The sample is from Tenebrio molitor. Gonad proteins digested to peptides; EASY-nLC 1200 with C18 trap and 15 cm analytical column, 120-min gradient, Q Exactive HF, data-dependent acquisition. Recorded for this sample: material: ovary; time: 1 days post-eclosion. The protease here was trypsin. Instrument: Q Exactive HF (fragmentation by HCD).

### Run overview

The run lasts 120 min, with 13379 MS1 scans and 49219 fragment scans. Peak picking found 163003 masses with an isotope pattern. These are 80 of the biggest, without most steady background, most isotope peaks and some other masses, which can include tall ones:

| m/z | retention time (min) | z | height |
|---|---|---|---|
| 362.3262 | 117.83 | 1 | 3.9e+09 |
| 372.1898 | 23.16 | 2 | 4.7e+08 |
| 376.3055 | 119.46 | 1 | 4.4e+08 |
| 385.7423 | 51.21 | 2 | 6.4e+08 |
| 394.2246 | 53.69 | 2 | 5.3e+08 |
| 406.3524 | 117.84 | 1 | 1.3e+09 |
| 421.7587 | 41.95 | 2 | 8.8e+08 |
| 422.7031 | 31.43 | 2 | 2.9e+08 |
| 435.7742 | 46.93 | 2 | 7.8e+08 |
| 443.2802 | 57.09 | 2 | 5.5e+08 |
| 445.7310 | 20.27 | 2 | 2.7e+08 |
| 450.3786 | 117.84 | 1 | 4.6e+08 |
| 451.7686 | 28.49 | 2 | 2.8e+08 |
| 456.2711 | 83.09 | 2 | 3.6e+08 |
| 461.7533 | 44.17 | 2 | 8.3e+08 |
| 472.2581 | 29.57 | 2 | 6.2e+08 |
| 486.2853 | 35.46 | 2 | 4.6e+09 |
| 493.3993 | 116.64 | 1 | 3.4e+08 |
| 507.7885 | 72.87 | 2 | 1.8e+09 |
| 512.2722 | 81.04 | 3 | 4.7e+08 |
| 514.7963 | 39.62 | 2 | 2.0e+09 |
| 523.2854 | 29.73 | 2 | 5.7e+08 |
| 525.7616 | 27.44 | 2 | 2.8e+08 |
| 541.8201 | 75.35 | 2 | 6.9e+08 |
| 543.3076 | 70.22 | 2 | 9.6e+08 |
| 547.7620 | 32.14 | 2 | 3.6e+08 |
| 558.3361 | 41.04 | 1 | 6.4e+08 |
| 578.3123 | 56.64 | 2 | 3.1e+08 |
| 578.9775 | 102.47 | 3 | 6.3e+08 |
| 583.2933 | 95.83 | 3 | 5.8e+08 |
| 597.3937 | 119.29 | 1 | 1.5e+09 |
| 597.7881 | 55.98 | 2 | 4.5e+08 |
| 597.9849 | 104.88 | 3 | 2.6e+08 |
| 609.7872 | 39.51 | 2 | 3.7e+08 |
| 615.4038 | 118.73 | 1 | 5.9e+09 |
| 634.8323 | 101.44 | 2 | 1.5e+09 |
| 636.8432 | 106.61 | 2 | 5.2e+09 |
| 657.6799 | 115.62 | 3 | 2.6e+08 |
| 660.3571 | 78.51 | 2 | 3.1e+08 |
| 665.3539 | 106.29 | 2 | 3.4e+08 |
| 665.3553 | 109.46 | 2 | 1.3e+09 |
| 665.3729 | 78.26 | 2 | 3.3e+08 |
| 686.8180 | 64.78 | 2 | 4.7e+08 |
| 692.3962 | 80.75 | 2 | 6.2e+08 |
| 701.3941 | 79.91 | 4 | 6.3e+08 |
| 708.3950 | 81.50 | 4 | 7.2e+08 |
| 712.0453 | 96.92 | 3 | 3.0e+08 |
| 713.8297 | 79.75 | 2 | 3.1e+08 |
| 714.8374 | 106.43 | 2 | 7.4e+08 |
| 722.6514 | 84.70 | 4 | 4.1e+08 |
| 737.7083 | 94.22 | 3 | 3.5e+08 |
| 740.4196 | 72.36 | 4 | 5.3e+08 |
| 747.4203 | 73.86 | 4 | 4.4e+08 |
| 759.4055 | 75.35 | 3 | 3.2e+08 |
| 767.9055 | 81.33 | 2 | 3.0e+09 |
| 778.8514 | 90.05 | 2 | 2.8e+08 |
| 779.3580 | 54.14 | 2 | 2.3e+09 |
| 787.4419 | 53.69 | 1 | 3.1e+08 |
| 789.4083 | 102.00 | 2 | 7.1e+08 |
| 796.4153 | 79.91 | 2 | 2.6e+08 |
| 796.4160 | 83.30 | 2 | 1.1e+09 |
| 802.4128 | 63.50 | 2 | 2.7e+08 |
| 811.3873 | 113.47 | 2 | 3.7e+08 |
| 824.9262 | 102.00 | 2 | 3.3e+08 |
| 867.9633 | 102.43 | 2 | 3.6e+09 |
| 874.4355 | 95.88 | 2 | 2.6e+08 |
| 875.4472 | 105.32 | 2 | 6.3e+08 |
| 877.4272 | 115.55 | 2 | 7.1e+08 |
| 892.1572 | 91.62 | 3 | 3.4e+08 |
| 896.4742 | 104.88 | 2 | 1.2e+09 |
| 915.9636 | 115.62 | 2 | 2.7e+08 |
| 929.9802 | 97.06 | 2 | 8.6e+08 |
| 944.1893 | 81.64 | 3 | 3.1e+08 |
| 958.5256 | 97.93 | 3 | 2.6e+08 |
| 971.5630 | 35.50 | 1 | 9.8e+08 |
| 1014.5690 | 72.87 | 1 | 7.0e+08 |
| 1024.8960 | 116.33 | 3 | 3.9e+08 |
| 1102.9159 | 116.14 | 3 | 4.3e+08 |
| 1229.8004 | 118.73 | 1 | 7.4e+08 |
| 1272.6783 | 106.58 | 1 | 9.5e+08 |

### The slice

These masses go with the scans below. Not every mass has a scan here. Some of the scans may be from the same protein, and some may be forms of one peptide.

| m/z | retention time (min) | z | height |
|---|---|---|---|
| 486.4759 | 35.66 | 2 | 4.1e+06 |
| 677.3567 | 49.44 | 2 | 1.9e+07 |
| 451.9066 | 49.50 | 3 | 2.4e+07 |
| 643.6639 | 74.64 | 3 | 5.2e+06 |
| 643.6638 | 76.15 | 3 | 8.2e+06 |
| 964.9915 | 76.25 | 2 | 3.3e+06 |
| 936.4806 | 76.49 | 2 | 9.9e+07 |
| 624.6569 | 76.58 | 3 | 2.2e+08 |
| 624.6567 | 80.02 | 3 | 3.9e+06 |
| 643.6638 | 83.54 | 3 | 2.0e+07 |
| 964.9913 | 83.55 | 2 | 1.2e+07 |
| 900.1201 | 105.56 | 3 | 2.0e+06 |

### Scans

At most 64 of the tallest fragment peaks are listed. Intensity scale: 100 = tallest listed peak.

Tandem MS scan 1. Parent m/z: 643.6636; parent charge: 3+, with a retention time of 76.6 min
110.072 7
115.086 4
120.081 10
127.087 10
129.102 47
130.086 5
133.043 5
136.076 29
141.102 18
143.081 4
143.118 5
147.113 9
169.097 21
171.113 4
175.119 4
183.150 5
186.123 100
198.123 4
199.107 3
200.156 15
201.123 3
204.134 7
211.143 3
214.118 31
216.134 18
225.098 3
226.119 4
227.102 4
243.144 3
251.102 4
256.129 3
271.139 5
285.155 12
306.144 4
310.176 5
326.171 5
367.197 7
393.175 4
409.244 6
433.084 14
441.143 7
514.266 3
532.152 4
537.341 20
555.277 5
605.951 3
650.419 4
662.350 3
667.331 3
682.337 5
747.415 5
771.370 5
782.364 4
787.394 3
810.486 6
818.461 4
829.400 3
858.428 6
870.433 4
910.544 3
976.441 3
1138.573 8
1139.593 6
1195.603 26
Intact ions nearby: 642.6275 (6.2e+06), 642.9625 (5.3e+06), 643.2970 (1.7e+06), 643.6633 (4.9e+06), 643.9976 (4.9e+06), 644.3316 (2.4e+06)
Explained peaks: [(147.113, "y1+"), (310.176, "y2+"), (771.370, "y5+"), (870.433, "y6+"), (1195.603, "y9+"), (662.350, "y10++"), (787.394, "y12++"), (858.428, "y14++"), (214.118, "b2+"), (285.155, "b3+"), (129.102, "y1-H2O+"), (130.086, "y1-NH3+"), (186.123, "a2+"), (115.086, "internal AA-CO"), (143.081, "internal AA"), (143.118, "internal VA-CO"), (171.113, "internal VA"), (198.123, "internal SK-H2O"), (199.107, "internal PE-CO"), (216.134, "internal SK"), (227.102, "internal PE"), (251.102, "internal YS"), (306.144, "internal AAY"), (326.171, "internal PEV"), (393.175, "internal AAYS"), (120.081, "immonium F"), (136.076, "immonium Y")]
Sequence: NVAAYSKPEVVE(cam)QFYK
Estimated probability: 0.45
Lower-ranked matches: none close

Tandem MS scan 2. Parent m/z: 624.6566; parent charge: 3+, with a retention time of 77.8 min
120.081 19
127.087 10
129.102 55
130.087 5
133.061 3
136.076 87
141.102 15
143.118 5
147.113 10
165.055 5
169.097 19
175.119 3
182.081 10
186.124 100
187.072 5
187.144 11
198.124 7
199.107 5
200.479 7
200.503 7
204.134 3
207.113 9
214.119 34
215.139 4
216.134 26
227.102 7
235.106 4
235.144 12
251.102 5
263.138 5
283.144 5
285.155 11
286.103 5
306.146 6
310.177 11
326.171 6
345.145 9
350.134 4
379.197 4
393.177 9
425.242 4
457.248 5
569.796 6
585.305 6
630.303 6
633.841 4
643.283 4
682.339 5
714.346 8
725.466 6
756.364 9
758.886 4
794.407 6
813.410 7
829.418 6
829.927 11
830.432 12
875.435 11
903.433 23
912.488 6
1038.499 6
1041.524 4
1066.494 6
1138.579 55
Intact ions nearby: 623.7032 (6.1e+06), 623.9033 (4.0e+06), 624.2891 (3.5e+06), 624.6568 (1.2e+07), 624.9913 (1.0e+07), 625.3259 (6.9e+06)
Explained peaks: [(147.113, "y1+"), (310.177, "y2+"), (457.248, "y3+"), (585.305, "y4+"), (714.346, "y5+"), (813.410, "y6+"), (912.488, "y7+"), (1041.524, "y8+"), (1138.579, "y9+"), (569.796, "y9++"), (633.841, "y10++"), (758.886, "y12++"), (794.407, "y13++"), (829.927, "y14++"), (214.119, "b2+"), (285.155, "b3+"), (129.102, "y1-H2O+"), (130.087, "y1-NH3+"), (186.124, "a2+"), (198.124, "internal SK-H2O"), (199.107, "internal PE-CO"), (216.134, "internal SK"), (227.102, "internal PE"), (251.102, "internal YS"), (306.146, "internal AAY"), (326.171, "internal PEV"), (379.197, "internal YSK"), (393.177, "internal AAYS"), (425.242, "internal PEVV"), (682.339, "internal PEVVEQ"), (120.081, "immonium F"), (136.076, "immonium Y"), (830.432, "y14++ isotope")]
Sequence: NVAAYSKPEVVEQFYK
Estimated probability: 0.99
Lower-ranked matches: none close

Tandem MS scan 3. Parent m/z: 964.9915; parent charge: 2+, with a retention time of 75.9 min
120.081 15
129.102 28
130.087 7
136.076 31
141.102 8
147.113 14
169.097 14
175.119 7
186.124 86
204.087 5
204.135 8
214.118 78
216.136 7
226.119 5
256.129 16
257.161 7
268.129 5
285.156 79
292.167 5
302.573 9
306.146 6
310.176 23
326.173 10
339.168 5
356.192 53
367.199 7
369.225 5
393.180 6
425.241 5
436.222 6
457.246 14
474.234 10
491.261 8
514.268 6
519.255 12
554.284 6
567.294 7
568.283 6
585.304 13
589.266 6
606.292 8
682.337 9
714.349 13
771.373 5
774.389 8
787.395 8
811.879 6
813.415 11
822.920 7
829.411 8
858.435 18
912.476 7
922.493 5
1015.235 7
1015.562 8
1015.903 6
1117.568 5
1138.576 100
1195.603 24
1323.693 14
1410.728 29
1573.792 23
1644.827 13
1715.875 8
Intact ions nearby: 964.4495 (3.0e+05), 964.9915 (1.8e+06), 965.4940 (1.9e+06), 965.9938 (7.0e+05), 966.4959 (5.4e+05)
Against scan 2, the neutral mass is about 57.02 Da heavier. The peaks in common include scan 2's y1+, y2+, y3+, y4+, y5+, y6+, y7+ and y9+. Shifted by that mass, divided by the ion's charge: scan 2's y12++ to 787.395, y13++ to 822.920, y14++ to 858.435.
Explained peaks: [(147.113, "y1+"), (310.176, "y2+"), (457.246, "y3+"), (585.304, "y4+"), (714.349, "y5+"), (813.415, "y6+"), (912.476, "y7+"), (1138.576, "y9+"), (1323.693, "y10+"), (1410.728, "y11+"), (1573.792, "y12+"), (787.395, "y12++"), (1644.827, "y13+"), (822.920, "y13++"), (1715.875, "y14+"), (858.435, "y14++"), (214.118, "b2+"), (285.156, "b3+"), (356.192, "b4+"), (519.255, "b5+"), (606.292, "b6+"), (129.102, "y1-H2O+"), (130.087, "y1-NH3+"), (292.167, "y2-H2O+"), (567.294, "y4-H2O+"), (268.129, "b3-NH3+"), (339.168, "b4-NH3+"), (589.266, "b6-NH3+"), (436.222, "b8-NH3++"), (186.124, "a2+"), (257.161, "a3+"), (491.261, "a5+"), (306.146, "internal AAY"), (326.173, "internal PEV"), (393.180, "internal AAYS"), (425.241, "internal PEVV"), (554.284, "internal PEVVE"), (682.337, "internal PEVVEQ"), (120.081, "immonium F"), (136.076, "immonium Y")]
Sequence: NVAAYSK(cam)PEVVEQFYK
Estimated probability: 0.55
Lower-ranked matches: NVAAYSKPE(cam)VVEQFYK, 0.15
The peaks do not settle the modification site.

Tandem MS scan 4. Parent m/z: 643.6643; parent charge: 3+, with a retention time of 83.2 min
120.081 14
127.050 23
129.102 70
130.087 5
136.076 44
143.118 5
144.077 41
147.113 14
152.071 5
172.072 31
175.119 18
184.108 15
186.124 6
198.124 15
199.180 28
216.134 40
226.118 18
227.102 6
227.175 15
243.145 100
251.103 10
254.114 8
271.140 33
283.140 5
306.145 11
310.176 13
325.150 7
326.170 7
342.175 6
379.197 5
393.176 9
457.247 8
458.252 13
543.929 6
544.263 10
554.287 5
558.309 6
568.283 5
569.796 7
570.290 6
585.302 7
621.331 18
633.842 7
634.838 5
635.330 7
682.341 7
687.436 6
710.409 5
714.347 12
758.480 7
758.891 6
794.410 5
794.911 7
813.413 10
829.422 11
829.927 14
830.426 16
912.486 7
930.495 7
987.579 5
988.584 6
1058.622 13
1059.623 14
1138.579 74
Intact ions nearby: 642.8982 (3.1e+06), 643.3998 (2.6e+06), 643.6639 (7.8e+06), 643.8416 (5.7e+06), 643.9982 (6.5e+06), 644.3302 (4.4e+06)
Relative to scan 2, the neutral mass is about 57.02 Da heavier. The peaks in common include scan 2's y6+, y7+, y9+, y9++, y10++, y12++, y13++ and y14++. Moved by the same mass: scan 2's b2+ to 271.140, b3+ to 342.175.
Explained peaks: [(147.113, "y1+"), (310.176, "y2+"), (457.247, "y3+"), (585.302, "y4+"), (714.347, "y5+"), (813.413, "y6+"), (912.486, "y7+"), (1138.579, "y9+"), (569.796, "y9++"), (633.842, "y10++"), (758.891, "y12++"), (794.410, "y13++"), (829.927, "y14++"), (172.072, "b1+"), (271.140, "b2+"), (342.175, "b3+"), (129.102, "y1-H2O+"), (130.087, "y1-NH3+"), (568.283, "y4-NH3+"), (254.114, "b2-NH3+"), (325.150, "b3-NH3+"), (144.077, "a1+"), (243.145, "a2+"), (198.124, "internal SK-H2O"), (216.134, "internal SK"), (227.102, "internal PE"), (251.103, "internal YS"), (306.145, "internal AAY"), (326.170, "internal PEV"), (379.197, "internal YSK"), (393.176, "internal AAYS"), (554.287, "internal PEVVE"), (682.341, "internal PEVVEQ"), (120.081, "immonium F"), (136.076, "immonium Y"), (794.911, "y13++ isotope"), (830.426, "y14++ isotope")]
Sequence: (cam)-NVAAYSKPEVVEQFYK
Estimated probability: 0.85
Lower-ranked matches: none close

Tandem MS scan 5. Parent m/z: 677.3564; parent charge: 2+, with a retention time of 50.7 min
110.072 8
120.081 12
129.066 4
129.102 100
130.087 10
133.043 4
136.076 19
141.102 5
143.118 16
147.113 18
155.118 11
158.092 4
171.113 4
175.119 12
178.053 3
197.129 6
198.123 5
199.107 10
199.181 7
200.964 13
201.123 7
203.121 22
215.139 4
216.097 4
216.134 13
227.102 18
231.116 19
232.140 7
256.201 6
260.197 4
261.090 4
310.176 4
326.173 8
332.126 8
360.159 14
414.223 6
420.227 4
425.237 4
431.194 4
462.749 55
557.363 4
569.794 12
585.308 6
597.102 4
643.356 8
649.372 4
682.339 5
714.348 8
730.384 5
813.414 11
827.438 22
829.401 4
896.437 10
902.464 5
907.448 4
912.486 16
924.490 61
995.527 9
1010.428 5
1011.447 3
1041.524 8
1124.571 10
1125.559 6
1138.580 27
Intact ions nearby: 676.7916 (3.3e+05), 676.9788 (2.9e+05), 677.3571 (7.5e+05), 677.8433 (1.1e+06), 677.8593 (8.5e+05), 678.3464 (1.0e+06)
Compared with scan 2, this peptide measures about 518.25 Da lighter. The peaks in common include that scan's y2+, y4+, y5+, y6+, y7+, y8+, y9+ and y9++.
Explained peaks: [(147.113, "y1+"), (310.176, "y2+"), (585.308, "y4+"), (714.348, "y5+"), (813.414, "y6+"), (912.486, "y7+"), (1041.524, "y8+"), (1138.580, "y9+"), (569.794, "y9++"), (216.134, "b2+"), (129.102, "y1-H2O+"), (130.087, "y1-NH3+"), (198.123, "b2-H2O+"), (199.107, "b2-NH3+"), (326.173, "internal PEV"), (425.237, "internal PEVV"), (682.339, "internal PEVVEQ"), (120.081, "immonium F"), (136.076, "immonium Y")]
Sequence: SKPEVVEQFYK
Estimated probability: 0.99
Lower-ranked matches: none close

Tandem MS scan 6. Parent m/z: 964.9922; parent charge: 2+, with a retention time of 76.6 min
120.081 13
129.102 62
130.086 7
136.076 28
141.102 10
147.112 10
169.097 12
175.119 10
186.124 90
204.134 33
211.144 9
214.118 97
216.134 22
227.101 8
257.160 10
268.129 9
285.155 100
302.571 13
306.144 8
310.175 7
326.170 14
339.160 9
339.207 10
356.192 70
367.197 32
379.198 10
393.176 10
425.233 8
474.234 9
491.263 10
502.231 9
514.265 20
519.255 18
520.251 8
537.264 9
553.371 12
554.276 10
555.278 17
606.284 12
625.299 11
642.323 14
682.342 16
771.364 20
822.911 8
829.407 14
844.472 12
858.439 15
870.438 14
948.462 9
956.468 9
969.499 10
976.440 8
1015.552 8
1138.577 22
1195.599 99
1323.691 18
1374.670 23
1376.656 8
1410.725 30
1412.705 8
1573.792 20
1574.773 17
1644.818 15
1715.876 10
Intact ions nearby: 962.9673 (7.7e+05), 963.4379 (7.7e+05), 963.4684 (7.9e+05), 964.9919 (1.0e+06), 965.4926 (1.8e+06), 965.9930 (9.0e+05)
Explained peaks: nothing assigned
Sequence: none found

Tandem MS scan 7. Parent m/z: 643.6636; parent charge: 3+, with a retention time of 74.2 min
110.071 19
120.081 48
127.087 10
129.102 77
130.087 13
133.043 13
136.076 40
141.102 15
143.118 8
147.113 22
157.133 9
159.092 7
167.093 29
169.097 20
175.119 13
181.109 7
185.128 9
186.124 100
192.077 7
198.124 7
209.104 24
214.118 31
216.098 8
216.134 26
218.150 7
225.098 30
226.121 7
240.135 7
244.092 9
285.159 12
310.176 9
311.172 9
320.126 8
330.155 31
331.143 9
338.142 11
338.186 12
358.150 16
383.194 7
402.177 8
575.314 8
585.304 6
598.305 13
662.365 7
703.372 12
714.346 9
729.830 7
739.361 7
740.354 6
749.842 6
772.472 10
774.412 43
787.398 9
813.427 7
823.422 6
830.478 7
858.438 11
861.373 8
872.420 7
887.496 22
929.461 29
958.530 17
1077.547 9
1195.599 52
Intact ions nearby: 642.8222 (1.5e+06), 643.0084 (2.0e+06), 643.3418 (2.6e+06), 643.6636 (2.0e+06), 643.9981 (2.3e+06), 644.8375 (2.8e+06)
Same precursor as scan 4, but 9 min earlier. A modification may sit on another residue here, which would move the fragments between the two sites. Shared peaks include that scan's y1+, y2+, y4+ and y5+.
Explained peaks: [(147.113, "y1+"), (310.176, "y2+"), (585.304, "y4+"), (714.346, "y5+"), (1195.599, "y9+"), (598.305, "y9++"), (787.398, "y12++"), (858.438, "y14++"), (214.118, "b2+"), (285.159, "b3+"), (129.102, "y1-H2O+"), (130.087, "y1-NH3+"), (338.186, "b4-H2O+"), (186.124, "a2+"), (383.194, "internal PE(cam)V"), (739.361, "internal PE(cam)VVEQ"), (120.081, "immonium F"), (136.076, "immonium Y")]
Sequence: NVAAYSKPE(cam)VVEQFYK
Estimated probability: 0.70
Lower-ranked matches: none close

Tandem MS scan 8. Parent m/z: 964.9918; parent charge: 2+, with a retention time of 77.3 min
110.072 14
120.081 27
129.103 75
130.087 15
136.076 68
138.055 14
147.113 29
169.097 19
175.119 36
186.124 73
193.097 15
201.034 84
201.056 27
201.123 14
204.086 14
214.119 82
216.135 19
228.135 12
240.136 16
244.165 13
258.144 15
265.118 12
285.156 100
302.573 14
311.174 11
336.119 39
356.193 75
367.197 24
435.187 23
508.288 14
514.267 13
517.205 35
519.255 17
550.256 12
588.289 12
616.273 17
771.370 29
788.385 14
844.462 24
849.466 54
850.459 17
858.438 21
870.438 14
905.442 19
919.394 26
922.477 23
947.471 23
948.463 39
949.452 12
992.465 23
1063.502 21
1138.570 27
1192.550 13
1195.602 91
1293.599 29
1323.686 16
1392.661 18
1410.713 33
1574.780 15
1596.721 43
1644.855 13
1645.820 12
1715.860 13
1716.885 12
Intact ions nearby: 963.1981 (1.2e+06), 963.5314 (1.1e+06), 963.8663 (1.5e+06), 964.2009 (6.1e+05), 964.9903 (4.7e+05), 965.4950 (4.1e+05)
Explained peaks: nothing assigned
Sequence: none found

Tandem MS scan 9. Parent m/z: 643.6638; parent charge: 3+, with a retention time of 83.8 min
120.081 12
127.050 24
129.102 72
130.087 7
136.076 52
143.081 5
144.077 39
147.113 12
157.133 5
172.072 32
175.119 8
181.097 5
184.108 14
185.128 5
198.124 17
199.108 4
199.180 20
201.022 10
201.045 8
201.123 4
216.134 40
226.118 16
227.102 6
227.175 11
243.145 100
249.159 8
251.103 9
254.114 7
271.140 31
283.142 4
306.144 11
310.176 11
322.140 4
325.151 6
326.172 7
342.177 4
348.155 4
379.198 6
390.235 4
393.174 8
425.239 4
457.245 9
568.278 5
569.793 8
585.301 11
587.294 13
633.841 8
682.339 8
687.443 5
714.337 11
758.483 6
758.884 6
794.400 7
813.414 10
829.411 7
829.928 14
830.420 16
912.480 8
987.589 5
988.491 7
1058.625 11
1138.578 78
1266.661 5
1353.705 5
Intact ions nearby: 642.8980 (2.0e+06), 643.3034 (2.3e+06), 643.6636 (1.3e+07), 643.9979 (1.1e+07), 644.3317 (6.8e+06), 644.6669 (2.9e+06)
Same precursor as scan 4. Shared peaks include scan 4's y6+, y7+, y9+, y9++, y10++, y12++, y13++ and y14++.
Explained peaks: [(147.113, "y1+"), (310.176, "y2+"), (457.245, "y3+"), (585.301, "y4+"), (813.414, "y6+"), (912.480, "y7+"), (1138.578, "y9+"), (569.793, "y9++"), (1266.661, "y10+"), (633.841, "y10++"), (1353.705, "y11+"), (758.884, "y12++"), (794.400, "y13++"), (829.928, "y14++"), (172.072, "b1+"), (271.140, "b2+"), (342.177, "b3+"), (129.102, "y1-H2O+"), (130.087, "y1-NH3+"), (568.278, "y4-NH3+"), (254.114, "b2-NH3+"), (325.151, "b3-NH3+"), (144.077, "a1+"), (243.145, "a2+"), (143.081, "internal AA"), (198.124, "internal SK-H2O"), (199.108, "internal PE-CO"), (216.134, "internal SK"), (227.102, "internal PE"), (251.103, "internal YS"), (306.144, "internal AAY"), (322.140, "internal AYS"), (326.172, "internal PEV"), (379.198, "internal YSK"), (393.174, "internal AAYS"), (425.239, "internal PEVV"), (682.339, "internal PEVVEQ"), (120.081, "immonium F"), (136.076, "immonium Y")]
Sequence: (cam)-NVAAYSKPEVVEQFYK
Estimated probability: 0.80
Lower-ranked matches: none close

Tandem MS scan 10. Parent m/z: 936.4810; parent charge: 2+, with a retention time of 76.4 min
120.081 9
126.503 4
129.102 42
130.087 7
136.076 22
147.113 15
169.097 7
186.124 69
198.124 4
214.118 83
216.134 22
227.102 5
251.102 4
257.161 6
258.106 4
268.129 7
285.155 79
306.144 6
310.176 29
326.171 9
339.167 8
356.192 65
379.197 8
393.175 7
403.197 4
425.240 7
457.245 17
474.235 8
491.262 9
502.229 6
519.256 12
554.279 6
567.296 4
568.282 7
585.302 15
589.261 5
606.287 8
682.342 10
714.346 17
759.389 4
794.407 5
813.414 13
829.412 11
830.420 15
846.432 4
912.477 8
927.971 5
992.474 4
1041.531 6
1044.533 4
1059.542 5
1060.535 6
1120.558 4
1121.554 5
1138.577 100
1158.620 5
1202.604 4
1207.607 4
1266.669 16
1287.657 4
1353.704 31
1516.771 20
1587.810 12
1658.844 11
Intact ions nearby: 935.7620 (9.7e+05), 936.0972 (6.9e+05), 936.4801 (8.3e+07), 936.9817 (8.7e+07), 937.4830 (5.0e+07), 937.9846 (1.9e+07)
The same neutral mass as scan 2, in a different charge state. Shared peaks include that scan's y3+, y4+, y5+, y6+, y7+, y8+, y9+ and y13++.
Explained peaks: [(147.113, "y1+"), (310.176, "y2+"), (457.245, "y3+"), (585.302, "y4+"), (714.346, "y5+"), (813.414, "y6+"), (912.477, "y7+"), (1041.531, "y8+"), (1138.577, "y9+"), (1266.669, "y10+"), (1353.704, "y11+"), (1516.771, "y12+"), (1587.810, "y13+"), (794.407, "y13++"), (1658.844, "y14+"), (214.118, "b2+"), (285.155, "b3+"), (356.192, "b4+"), (519.256, "b5+"), (606.287, "b6+"), (1059.542, "b10+"), (1158.620, "b11+"), (1287.657, "b12+"), (129.102, "y1-H2O+"), (130.087, "y1-NH3+"), (567.296, "y4-H2O+"), (568.282, "y4-NH3+"), (1120.558, "y9-H2O+"), (1121.554, "y9-NH3+"), (268.129, "b3-NH3+"), (339.167, "b4-NH3+"), (502.229, "b5-NH3+"), (589.261, "b6-NH3+"), (186.124, "a2+"), (257.161, "a3+"), (491.262, "a5+"), (927.971, "prec-NH3++"), (198.124, "internal SK-H2O"), (216.134, "internal SK"), (227.102, "internal PE"), (251.102, "internal YS"), (258.106, "internal EQ"), (306.144, "internal AAY"), (326.171, "internal PEV"), (379.197, "internal YSK"), (393.175, "internal AAYS"), (425.240, "internal PEVV"), (554.279, "internal PEVVE"), (682.342, "internal PEVVEQ"), (120.081, "immonium F"), (136.076, "immonium Y")]
Sequence: NVAAYSKPEVVEQFYK
Estimated probability: 0.99
Lower-ranked matches: none close

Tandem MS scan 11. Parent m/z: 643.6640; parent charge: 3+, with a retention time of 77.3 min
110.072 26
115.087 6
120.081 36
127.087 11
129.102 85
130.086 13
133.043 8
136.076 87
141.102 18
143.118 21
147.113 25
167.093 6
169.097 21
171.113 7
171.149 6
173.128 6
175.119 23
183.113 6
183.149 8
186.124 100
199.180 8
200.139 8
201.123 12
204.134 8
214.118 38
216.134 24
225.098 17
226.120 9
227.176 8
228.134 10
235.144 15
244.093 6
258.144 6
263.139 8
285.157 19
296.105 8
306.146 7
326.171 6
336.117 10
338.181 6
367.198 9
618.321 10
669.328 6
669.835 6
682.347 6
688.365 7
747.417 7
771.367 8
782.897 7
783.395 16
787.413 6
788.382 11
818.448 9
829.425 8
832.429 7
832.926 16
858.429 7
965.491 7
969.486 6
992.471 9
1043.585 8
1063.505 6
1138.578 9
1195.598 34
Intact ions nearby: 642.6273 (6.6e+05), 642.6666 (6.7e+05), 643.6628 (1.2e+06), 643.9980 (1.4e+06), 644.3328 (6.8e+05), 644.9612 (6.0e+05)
Explained peaks: [(147.113, "y1+"), (771.367, "y5+"), (969.486, "y7+"), (1195.598, "y9+"), (787.413, "y12++"), (858.429, "y14++"), (214.118, "b2+"), (285.157, "b3+"), (129.102, "y1-H2O+"), (130.086, "y1-NH3+"), (338.181, "b4-H2O+"), (186.124, "a2+"), (306.146, "internal AAY"), (326.171, "internal PEV"), (120.081, "immonium F"), (136.076, "immonium Y")]
Sequence: NVAAYSKPEVVE(cam)QFYK
Estimated probability: 0.30
Lower-ranked matches: none close

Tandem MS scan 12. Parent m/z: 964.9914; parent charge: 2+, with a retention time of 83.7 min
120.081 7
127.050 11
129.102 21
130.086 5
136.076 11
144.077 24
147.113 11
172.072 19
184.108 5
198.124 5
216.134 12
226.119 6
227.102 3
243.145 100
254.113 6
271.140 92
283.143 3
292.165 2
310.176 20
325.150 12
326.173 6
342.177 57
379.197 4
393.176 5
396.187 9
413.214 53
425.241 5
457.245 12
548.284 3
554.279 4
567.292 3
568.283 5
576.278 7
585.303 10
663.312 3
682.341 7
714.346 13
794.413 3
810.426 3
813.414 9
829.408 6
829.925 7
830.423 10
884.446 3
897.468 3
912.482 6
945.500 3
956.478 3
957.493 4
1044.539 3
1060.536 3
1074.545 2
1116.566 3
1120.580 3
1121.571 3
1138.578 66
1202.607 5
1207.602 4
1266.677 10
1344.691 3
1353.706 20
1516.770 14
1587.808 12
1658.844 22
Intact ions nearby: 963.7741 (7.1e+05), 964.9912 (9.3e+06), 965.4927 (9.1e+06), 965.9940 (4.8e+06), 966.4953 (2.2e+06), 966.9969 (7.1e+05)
Same neutral mass as scan 4, in a different charge state. Recurring here: scan 4's y3+, y4+, y5+, y6+, y7+, y9+, y13++ and y14++.
Explained peaks: [(147.113, "y1+"), (310.176, "y2+"), (457.245, "y3+"), (585.303, "y4+"), (714.346, "y5+"), (813.414, "y6+"), (912.482, "y7+"), (1138.578, "y9+"), (1266.677, "y10+"), (1353.706, "y11+"), (1516.770, "y12+"), (1587.808, "y13+"), (794.413, "y13++"), (1658.844, "y14+"), (829.925, "y14++"), (172.072, "b1+"), (271.140, "b2+"), (342.177, "b3+"), (413.214, "b4+"), (576.278, "b5+"), (663.312, "b6+"), (1116.566, "b10+"), (1344.691, "b12+"), (129.102, "y1-H2O+"), (130.086, "y1-NH3+"), (292.165, "y2-H2O+"), (567.292, "y4-H2O+"), (254.113, "b2-NH3+"), (325.150, "b3-NH3+"), (396.187, "b4-NH3+"), (144.077, "a1+"), (243.145, "a2+"), (548.284, "a5+"), (956.478, "prec-NH3++"), (198.124, "internal SK-H2O"), (216.134, "internal SK"), (227.102, "internal PE"), (326.173, "internal PEV"), (379.197, "internal YSK"), (393.176, "internal AAYS"), (425.241, "internal PEVV"), (554.279, "internal PEVVE"), (682.341, "internal PEVVEQ"), (120.081, "immonium F"), (136.076, "immonium Y"), (830.423, "y14++ isotope")]
Sequence: (cam)-NVAAYSKPEVVEQFYK
Estimated probability: 0.90
Lower-ranked matches: none close

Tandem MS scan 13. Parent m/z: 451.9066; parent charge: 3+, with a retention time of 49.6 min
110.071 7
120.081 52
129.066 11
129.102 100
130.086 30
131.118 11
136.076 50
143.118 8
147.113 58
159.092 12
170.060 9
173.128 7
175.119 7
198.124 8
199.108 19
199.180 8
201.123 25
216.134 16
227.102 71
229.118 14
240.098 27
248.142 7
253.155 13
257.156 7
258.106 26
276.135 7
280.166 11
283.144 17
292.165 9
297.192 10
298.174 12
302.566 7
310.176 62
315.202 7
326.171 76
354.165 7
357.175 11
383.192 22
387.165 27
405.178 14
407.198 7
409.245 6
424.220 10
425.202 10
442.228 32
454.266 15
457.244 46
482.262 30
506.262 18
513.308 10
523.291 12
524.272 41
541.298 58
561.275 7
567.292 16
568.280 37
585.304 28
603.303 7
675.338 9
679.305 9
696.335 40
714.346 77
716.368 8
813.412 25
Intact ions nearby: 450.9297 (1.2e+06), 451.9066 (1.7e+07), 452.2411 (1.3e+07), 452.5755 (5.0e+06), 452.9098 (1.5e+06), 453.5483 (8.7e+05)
Same neutral mass as scan 5, at another charge. The peaks in common include that scan's b2+, y1+, y2+, y4+, y5+ and y6+.
Explained peaks: [(147.113, "y1+"), (310.176, "y2+"), (457.244, "y3+"), (585.304, "y4+"), (714.346, "y5+"), (813.412, "y6+"), (216.134, "b2+"), (442.228, "b4+"), (541.298, "b5+"), (129.102, "y1-H2O+"), (130.086, "y1-NH3+"), (292.165, "y2-H2O+"), (567.292, "y4-H2O+"), (568.280, "y4-NH3+"), (696.335, "y5-H2O+"), (561.275, "y9-NH3++"), (198.124, "b2-H2O+"), (199.108, "b2-NH3+"), (424.220, "b4-H2O+"), (425.202, "b4-NH3+"), (523.291, "b5-H2O+"), (524.272, "b5-NH3+"), (201.123, "internal EV-CO"), (227.102, "internal PE"), (229.118, "internal EV"), (240.098, "internal EQ-H2O"), (258.106, "internal EQ"), (276.135, "internal QF"), (326.171, "internal PEV"), (357.175, "internal VEQ"), (387.165, "internal EQF-H2O"), (405.178, "internal EQF"), (454.266, "internal KPEV"), (120.081, "immonium F"), (136.076, "immonium Y")]
Sequence: SKPEVVEQFYK
Estimated probability: 0.99
Lower-ranked matches: none close

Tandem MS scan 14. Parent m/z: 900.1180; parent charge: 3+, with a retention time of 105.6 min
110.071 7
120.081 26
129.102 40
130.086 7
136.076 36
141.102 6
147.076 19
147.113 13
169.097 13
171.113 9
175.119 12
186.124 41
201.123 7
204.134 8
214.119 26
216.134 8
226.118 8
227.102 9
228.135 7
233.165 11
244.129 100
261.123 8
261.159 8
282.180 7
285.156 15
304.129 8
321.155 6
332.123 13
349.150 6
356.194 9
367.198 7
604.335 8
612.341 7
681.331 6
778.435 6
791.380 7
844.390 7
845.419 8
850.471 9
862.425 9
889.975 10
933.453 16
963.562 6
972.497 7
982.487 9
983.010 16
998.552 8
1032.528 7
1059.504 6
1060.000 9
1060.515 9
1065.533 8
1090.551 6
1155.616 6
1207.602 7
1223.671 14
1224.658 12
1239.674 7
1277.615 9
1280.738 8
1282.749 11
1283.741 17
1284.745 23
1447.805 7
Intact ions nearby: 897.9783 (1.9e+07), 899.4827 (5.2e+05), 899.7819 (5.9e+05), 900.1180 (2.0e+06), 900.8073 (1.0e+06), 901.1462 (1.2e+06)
Explained peaks: [(147.113, "y1+"), (204.134, "y2+"), (367.198, "y3+"), (681.331, "y5+"), (844.390, "y6+"), (972.497, "y7+"), (982.487, "y15++"), (214.119, "b2+"), (285.156, "b3+"), (356.194, "b4+"), (129.102, "y1-H2O+"), (130.086, "y1-NH3+"), (186.124, "a2+"), (349.150, "internal QYG"), (120.081, "immonium F"), (136.076, "immonium Y")]
Sequence: NVAAYSKPEVVEQFYKYWQYGK selected as M+1
Estimated probability: 0.90
Lower-ranked matches: none close

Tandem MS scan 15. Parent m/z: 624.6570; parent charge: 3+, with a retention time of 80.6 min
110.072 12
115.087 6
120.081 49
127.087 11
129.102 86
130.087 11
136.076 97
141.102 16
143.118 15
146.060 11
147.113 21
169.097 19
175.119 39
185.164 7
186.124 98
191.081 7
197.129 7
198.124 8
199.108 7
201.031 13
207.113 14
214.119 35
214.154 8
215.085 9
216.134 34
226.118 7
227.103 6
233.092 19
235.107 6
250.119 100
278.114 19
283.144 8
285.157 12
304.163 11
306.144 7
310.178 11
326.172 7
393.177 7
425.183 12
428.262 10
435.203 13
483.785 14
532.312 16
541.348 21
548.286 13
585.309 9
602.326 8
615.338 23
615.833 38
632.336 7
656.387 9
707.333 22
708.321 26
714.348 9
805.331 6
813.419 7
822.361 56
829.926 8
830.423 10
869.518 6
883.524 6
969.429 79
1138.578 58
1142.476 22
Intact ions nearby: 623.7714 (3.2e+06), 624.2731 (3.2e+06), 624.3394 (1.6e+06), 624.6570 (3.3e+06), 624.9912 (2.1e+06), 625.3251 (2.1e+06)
Same precursor as scan 2, but 3 min later. The peaks in common include that scan's b3+, y1+, y2+, y4+, y5+, y6+, y9+ and y14++.
Explained peaks: [(147.113, "y1+"), (310.178, "y2+"), (585.309, "y4+"), (714.348, "y5+"), (813.419, "y6+"), (1138.578, "y9+"), (829.926, "y14++"), (214.119, "b2+"), (285.157, "b3+"), (129.102, "y1-H2O+"), (130.087, "y1-NH3+"), (186.124, "a2+"), (306.144, "internal AAY"), (326.172, "internal PEV"), (393.177, "internal AAYS"), (120.081, "immonium F"), (136.076, "immonium Y"), (830.423, "y14++ isotope")]
Sequence: NVAAYSKPEVVEQFYK
Estimated probability: 0.99
Lower-ranked matches: none close
Looks chimeric with: NYFNC(cam)LMER, 2+, precursor 623.77. Ions: y1+ 175.119, b2+ 278.114, y2+ 304.163, b3+ 425.183, y3+ 435.203, y4+ 548.286, y5+ 708.321, y6+ 822.361, y7+ 969.429

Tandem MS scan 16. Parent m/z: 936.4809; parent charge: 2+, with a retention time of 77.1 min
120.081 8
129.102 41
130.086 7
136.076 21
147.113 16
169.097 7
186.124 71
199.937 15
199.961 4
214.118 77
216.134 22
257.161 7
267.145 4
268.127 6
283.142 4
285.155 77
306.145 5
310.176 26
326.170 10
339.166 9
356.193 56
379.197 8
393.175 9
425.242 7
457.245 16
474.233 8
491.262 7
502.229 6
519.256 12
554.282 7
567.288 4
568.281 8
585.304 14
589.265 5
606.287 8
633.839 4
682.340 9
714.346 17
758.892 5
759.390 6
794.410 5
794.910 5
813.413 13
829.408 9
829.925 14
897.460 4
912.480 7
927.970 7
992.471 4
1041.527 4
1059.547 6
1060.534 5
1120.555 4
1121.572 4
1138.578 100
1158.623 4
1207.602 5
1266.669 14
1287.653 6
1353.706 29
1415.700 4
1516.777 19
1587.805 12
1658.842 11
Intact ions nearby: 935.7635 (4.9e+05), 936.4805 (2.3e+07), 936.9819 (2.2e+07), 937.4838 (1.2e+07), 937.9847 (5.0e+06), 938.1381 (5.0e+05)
Same precursor as scan 10. Shared peaks include scan 10's y8+, y9+, y10+, y11+, y12+, y13+, y13++ and y14+.
Explained peaks: [(147.113, "y1+"), (310.176, "y2+"), (457.245, "y3+"), (585.304, "y4+"), (714.346, "y5+"), (813.413, "y6+"), (912.480, "y7+"), (1041.527, "y8+"), (1138.578, "y9+"), (1266.669, "y10+"), (633.839, "y10++"), (1353.706, "y11+"), (1516.777, "y12+"), (758.892, "y12++"), (1587.805, "y13+"), (794.410, "y13++"), (1658.842, "y14+"), (829.925, "y14++"), (214.118, "b2+"), (285.155, "b3+"), (356.193, "b4+"), (519.256, "b5+"), (606.287, "b6+"), (1059.547, "b10+"), (1158.623, "b11+"), (1287.653, "b12+"), (129.102, "y1-H2O+"), (130.086, "y1-NH3+"), (567.288, "y4-H2O+"), (568.281, "y4-NH3+"), (267.145, "b3-H2O+"), (268.127, "b3-NH3+"), (339.166, "b4-NH3+"), (502.229, "b5-NH3+"), (589.265, "b6-NH3+"), (186.124, "a2+"), (257.161, "a3+"), (491.262, "a5+"), (927.970, "prec-NH3++"), (216.134, "internal SK"), (306.145, "internal AAY"), (326.170, "internal PEV"), (379.197, "internal YSK"), (393.175, "internal AAYS"), (425.242, "internal PEVV"), (554.282, "internal PEVVE"), (682.340, "internal PEVVEQ"), (120.081, "immonium F"), (136.076, "immonium Y"), (759.390, "y12++ isotope"), (794.910, "y13++ isotope")]
Sequence: NVAAYSKPEVVEQFYK
Estimated probability: 0.99
Lower-ranked matches: none close

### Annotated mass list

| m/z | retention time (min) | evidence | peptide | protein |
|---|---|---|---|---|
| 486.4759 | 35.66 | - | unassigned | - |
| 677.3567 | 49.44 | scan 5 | SKPEVVEQFYK | Hexamerin 2 (Q95PI7) |
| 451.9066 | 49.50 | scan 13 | SKPEVVEQFYK | Hexamerin 2 (Q95PI7) |
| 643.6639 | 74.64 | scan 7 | NVAAYSKPE(cam)VVEQFYK (uncertain) | Hexamerin 2 (Q95PI7), if the peptide is right |
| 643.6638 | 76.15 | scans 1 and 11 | NVAAYSKPEVVE(cam)QFYK (only a guess) | Hexamerin 2 (Q95PI7), if the peptide is right |
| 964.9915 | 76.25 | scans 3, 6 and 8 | NVAAYSK(cam)PEVVEQFYK (uncertain) | Hexamerin 2 (Q95PI7), if the peptide is right |
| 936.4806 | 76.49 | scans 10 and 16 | NVAAYSKPEVVEQFYK | Hexamerin 2 (Q95PI7) |
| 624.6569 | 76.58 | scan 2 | NVAAYSKPEVVEQFYK | Hexamerin 2 (Q95PI7) |
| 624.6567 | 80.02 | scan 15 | NVAAYSKPEVVEQFYK | Hexamerin 2 (Q95PI7) |
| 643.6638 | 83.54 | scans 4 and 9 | (cam)-NVAAYSKPEVVEQFYK | Hexamerin 2 (Q95PI7) |
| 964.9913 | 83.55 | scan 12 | (cam)-NVAAYSKPEVVEQFYK | Hexamerin 2 (Q95PI7) |
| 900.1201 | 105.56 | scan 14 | NVAAYSKPEVVEQFYKYWQYGK selected as M+1 | Hexamerin 2 (Q95PI7) |

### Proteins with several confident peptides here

- Scans 2, 4, 5, 10, 12, 13, 14, 15 and 16: 3 peptides of Hexamerin 2 (Q95PI7). These scans cover residues 60-81 of its 702 residues. Scans 1, 3, 7, 9 and 11 may belong here too.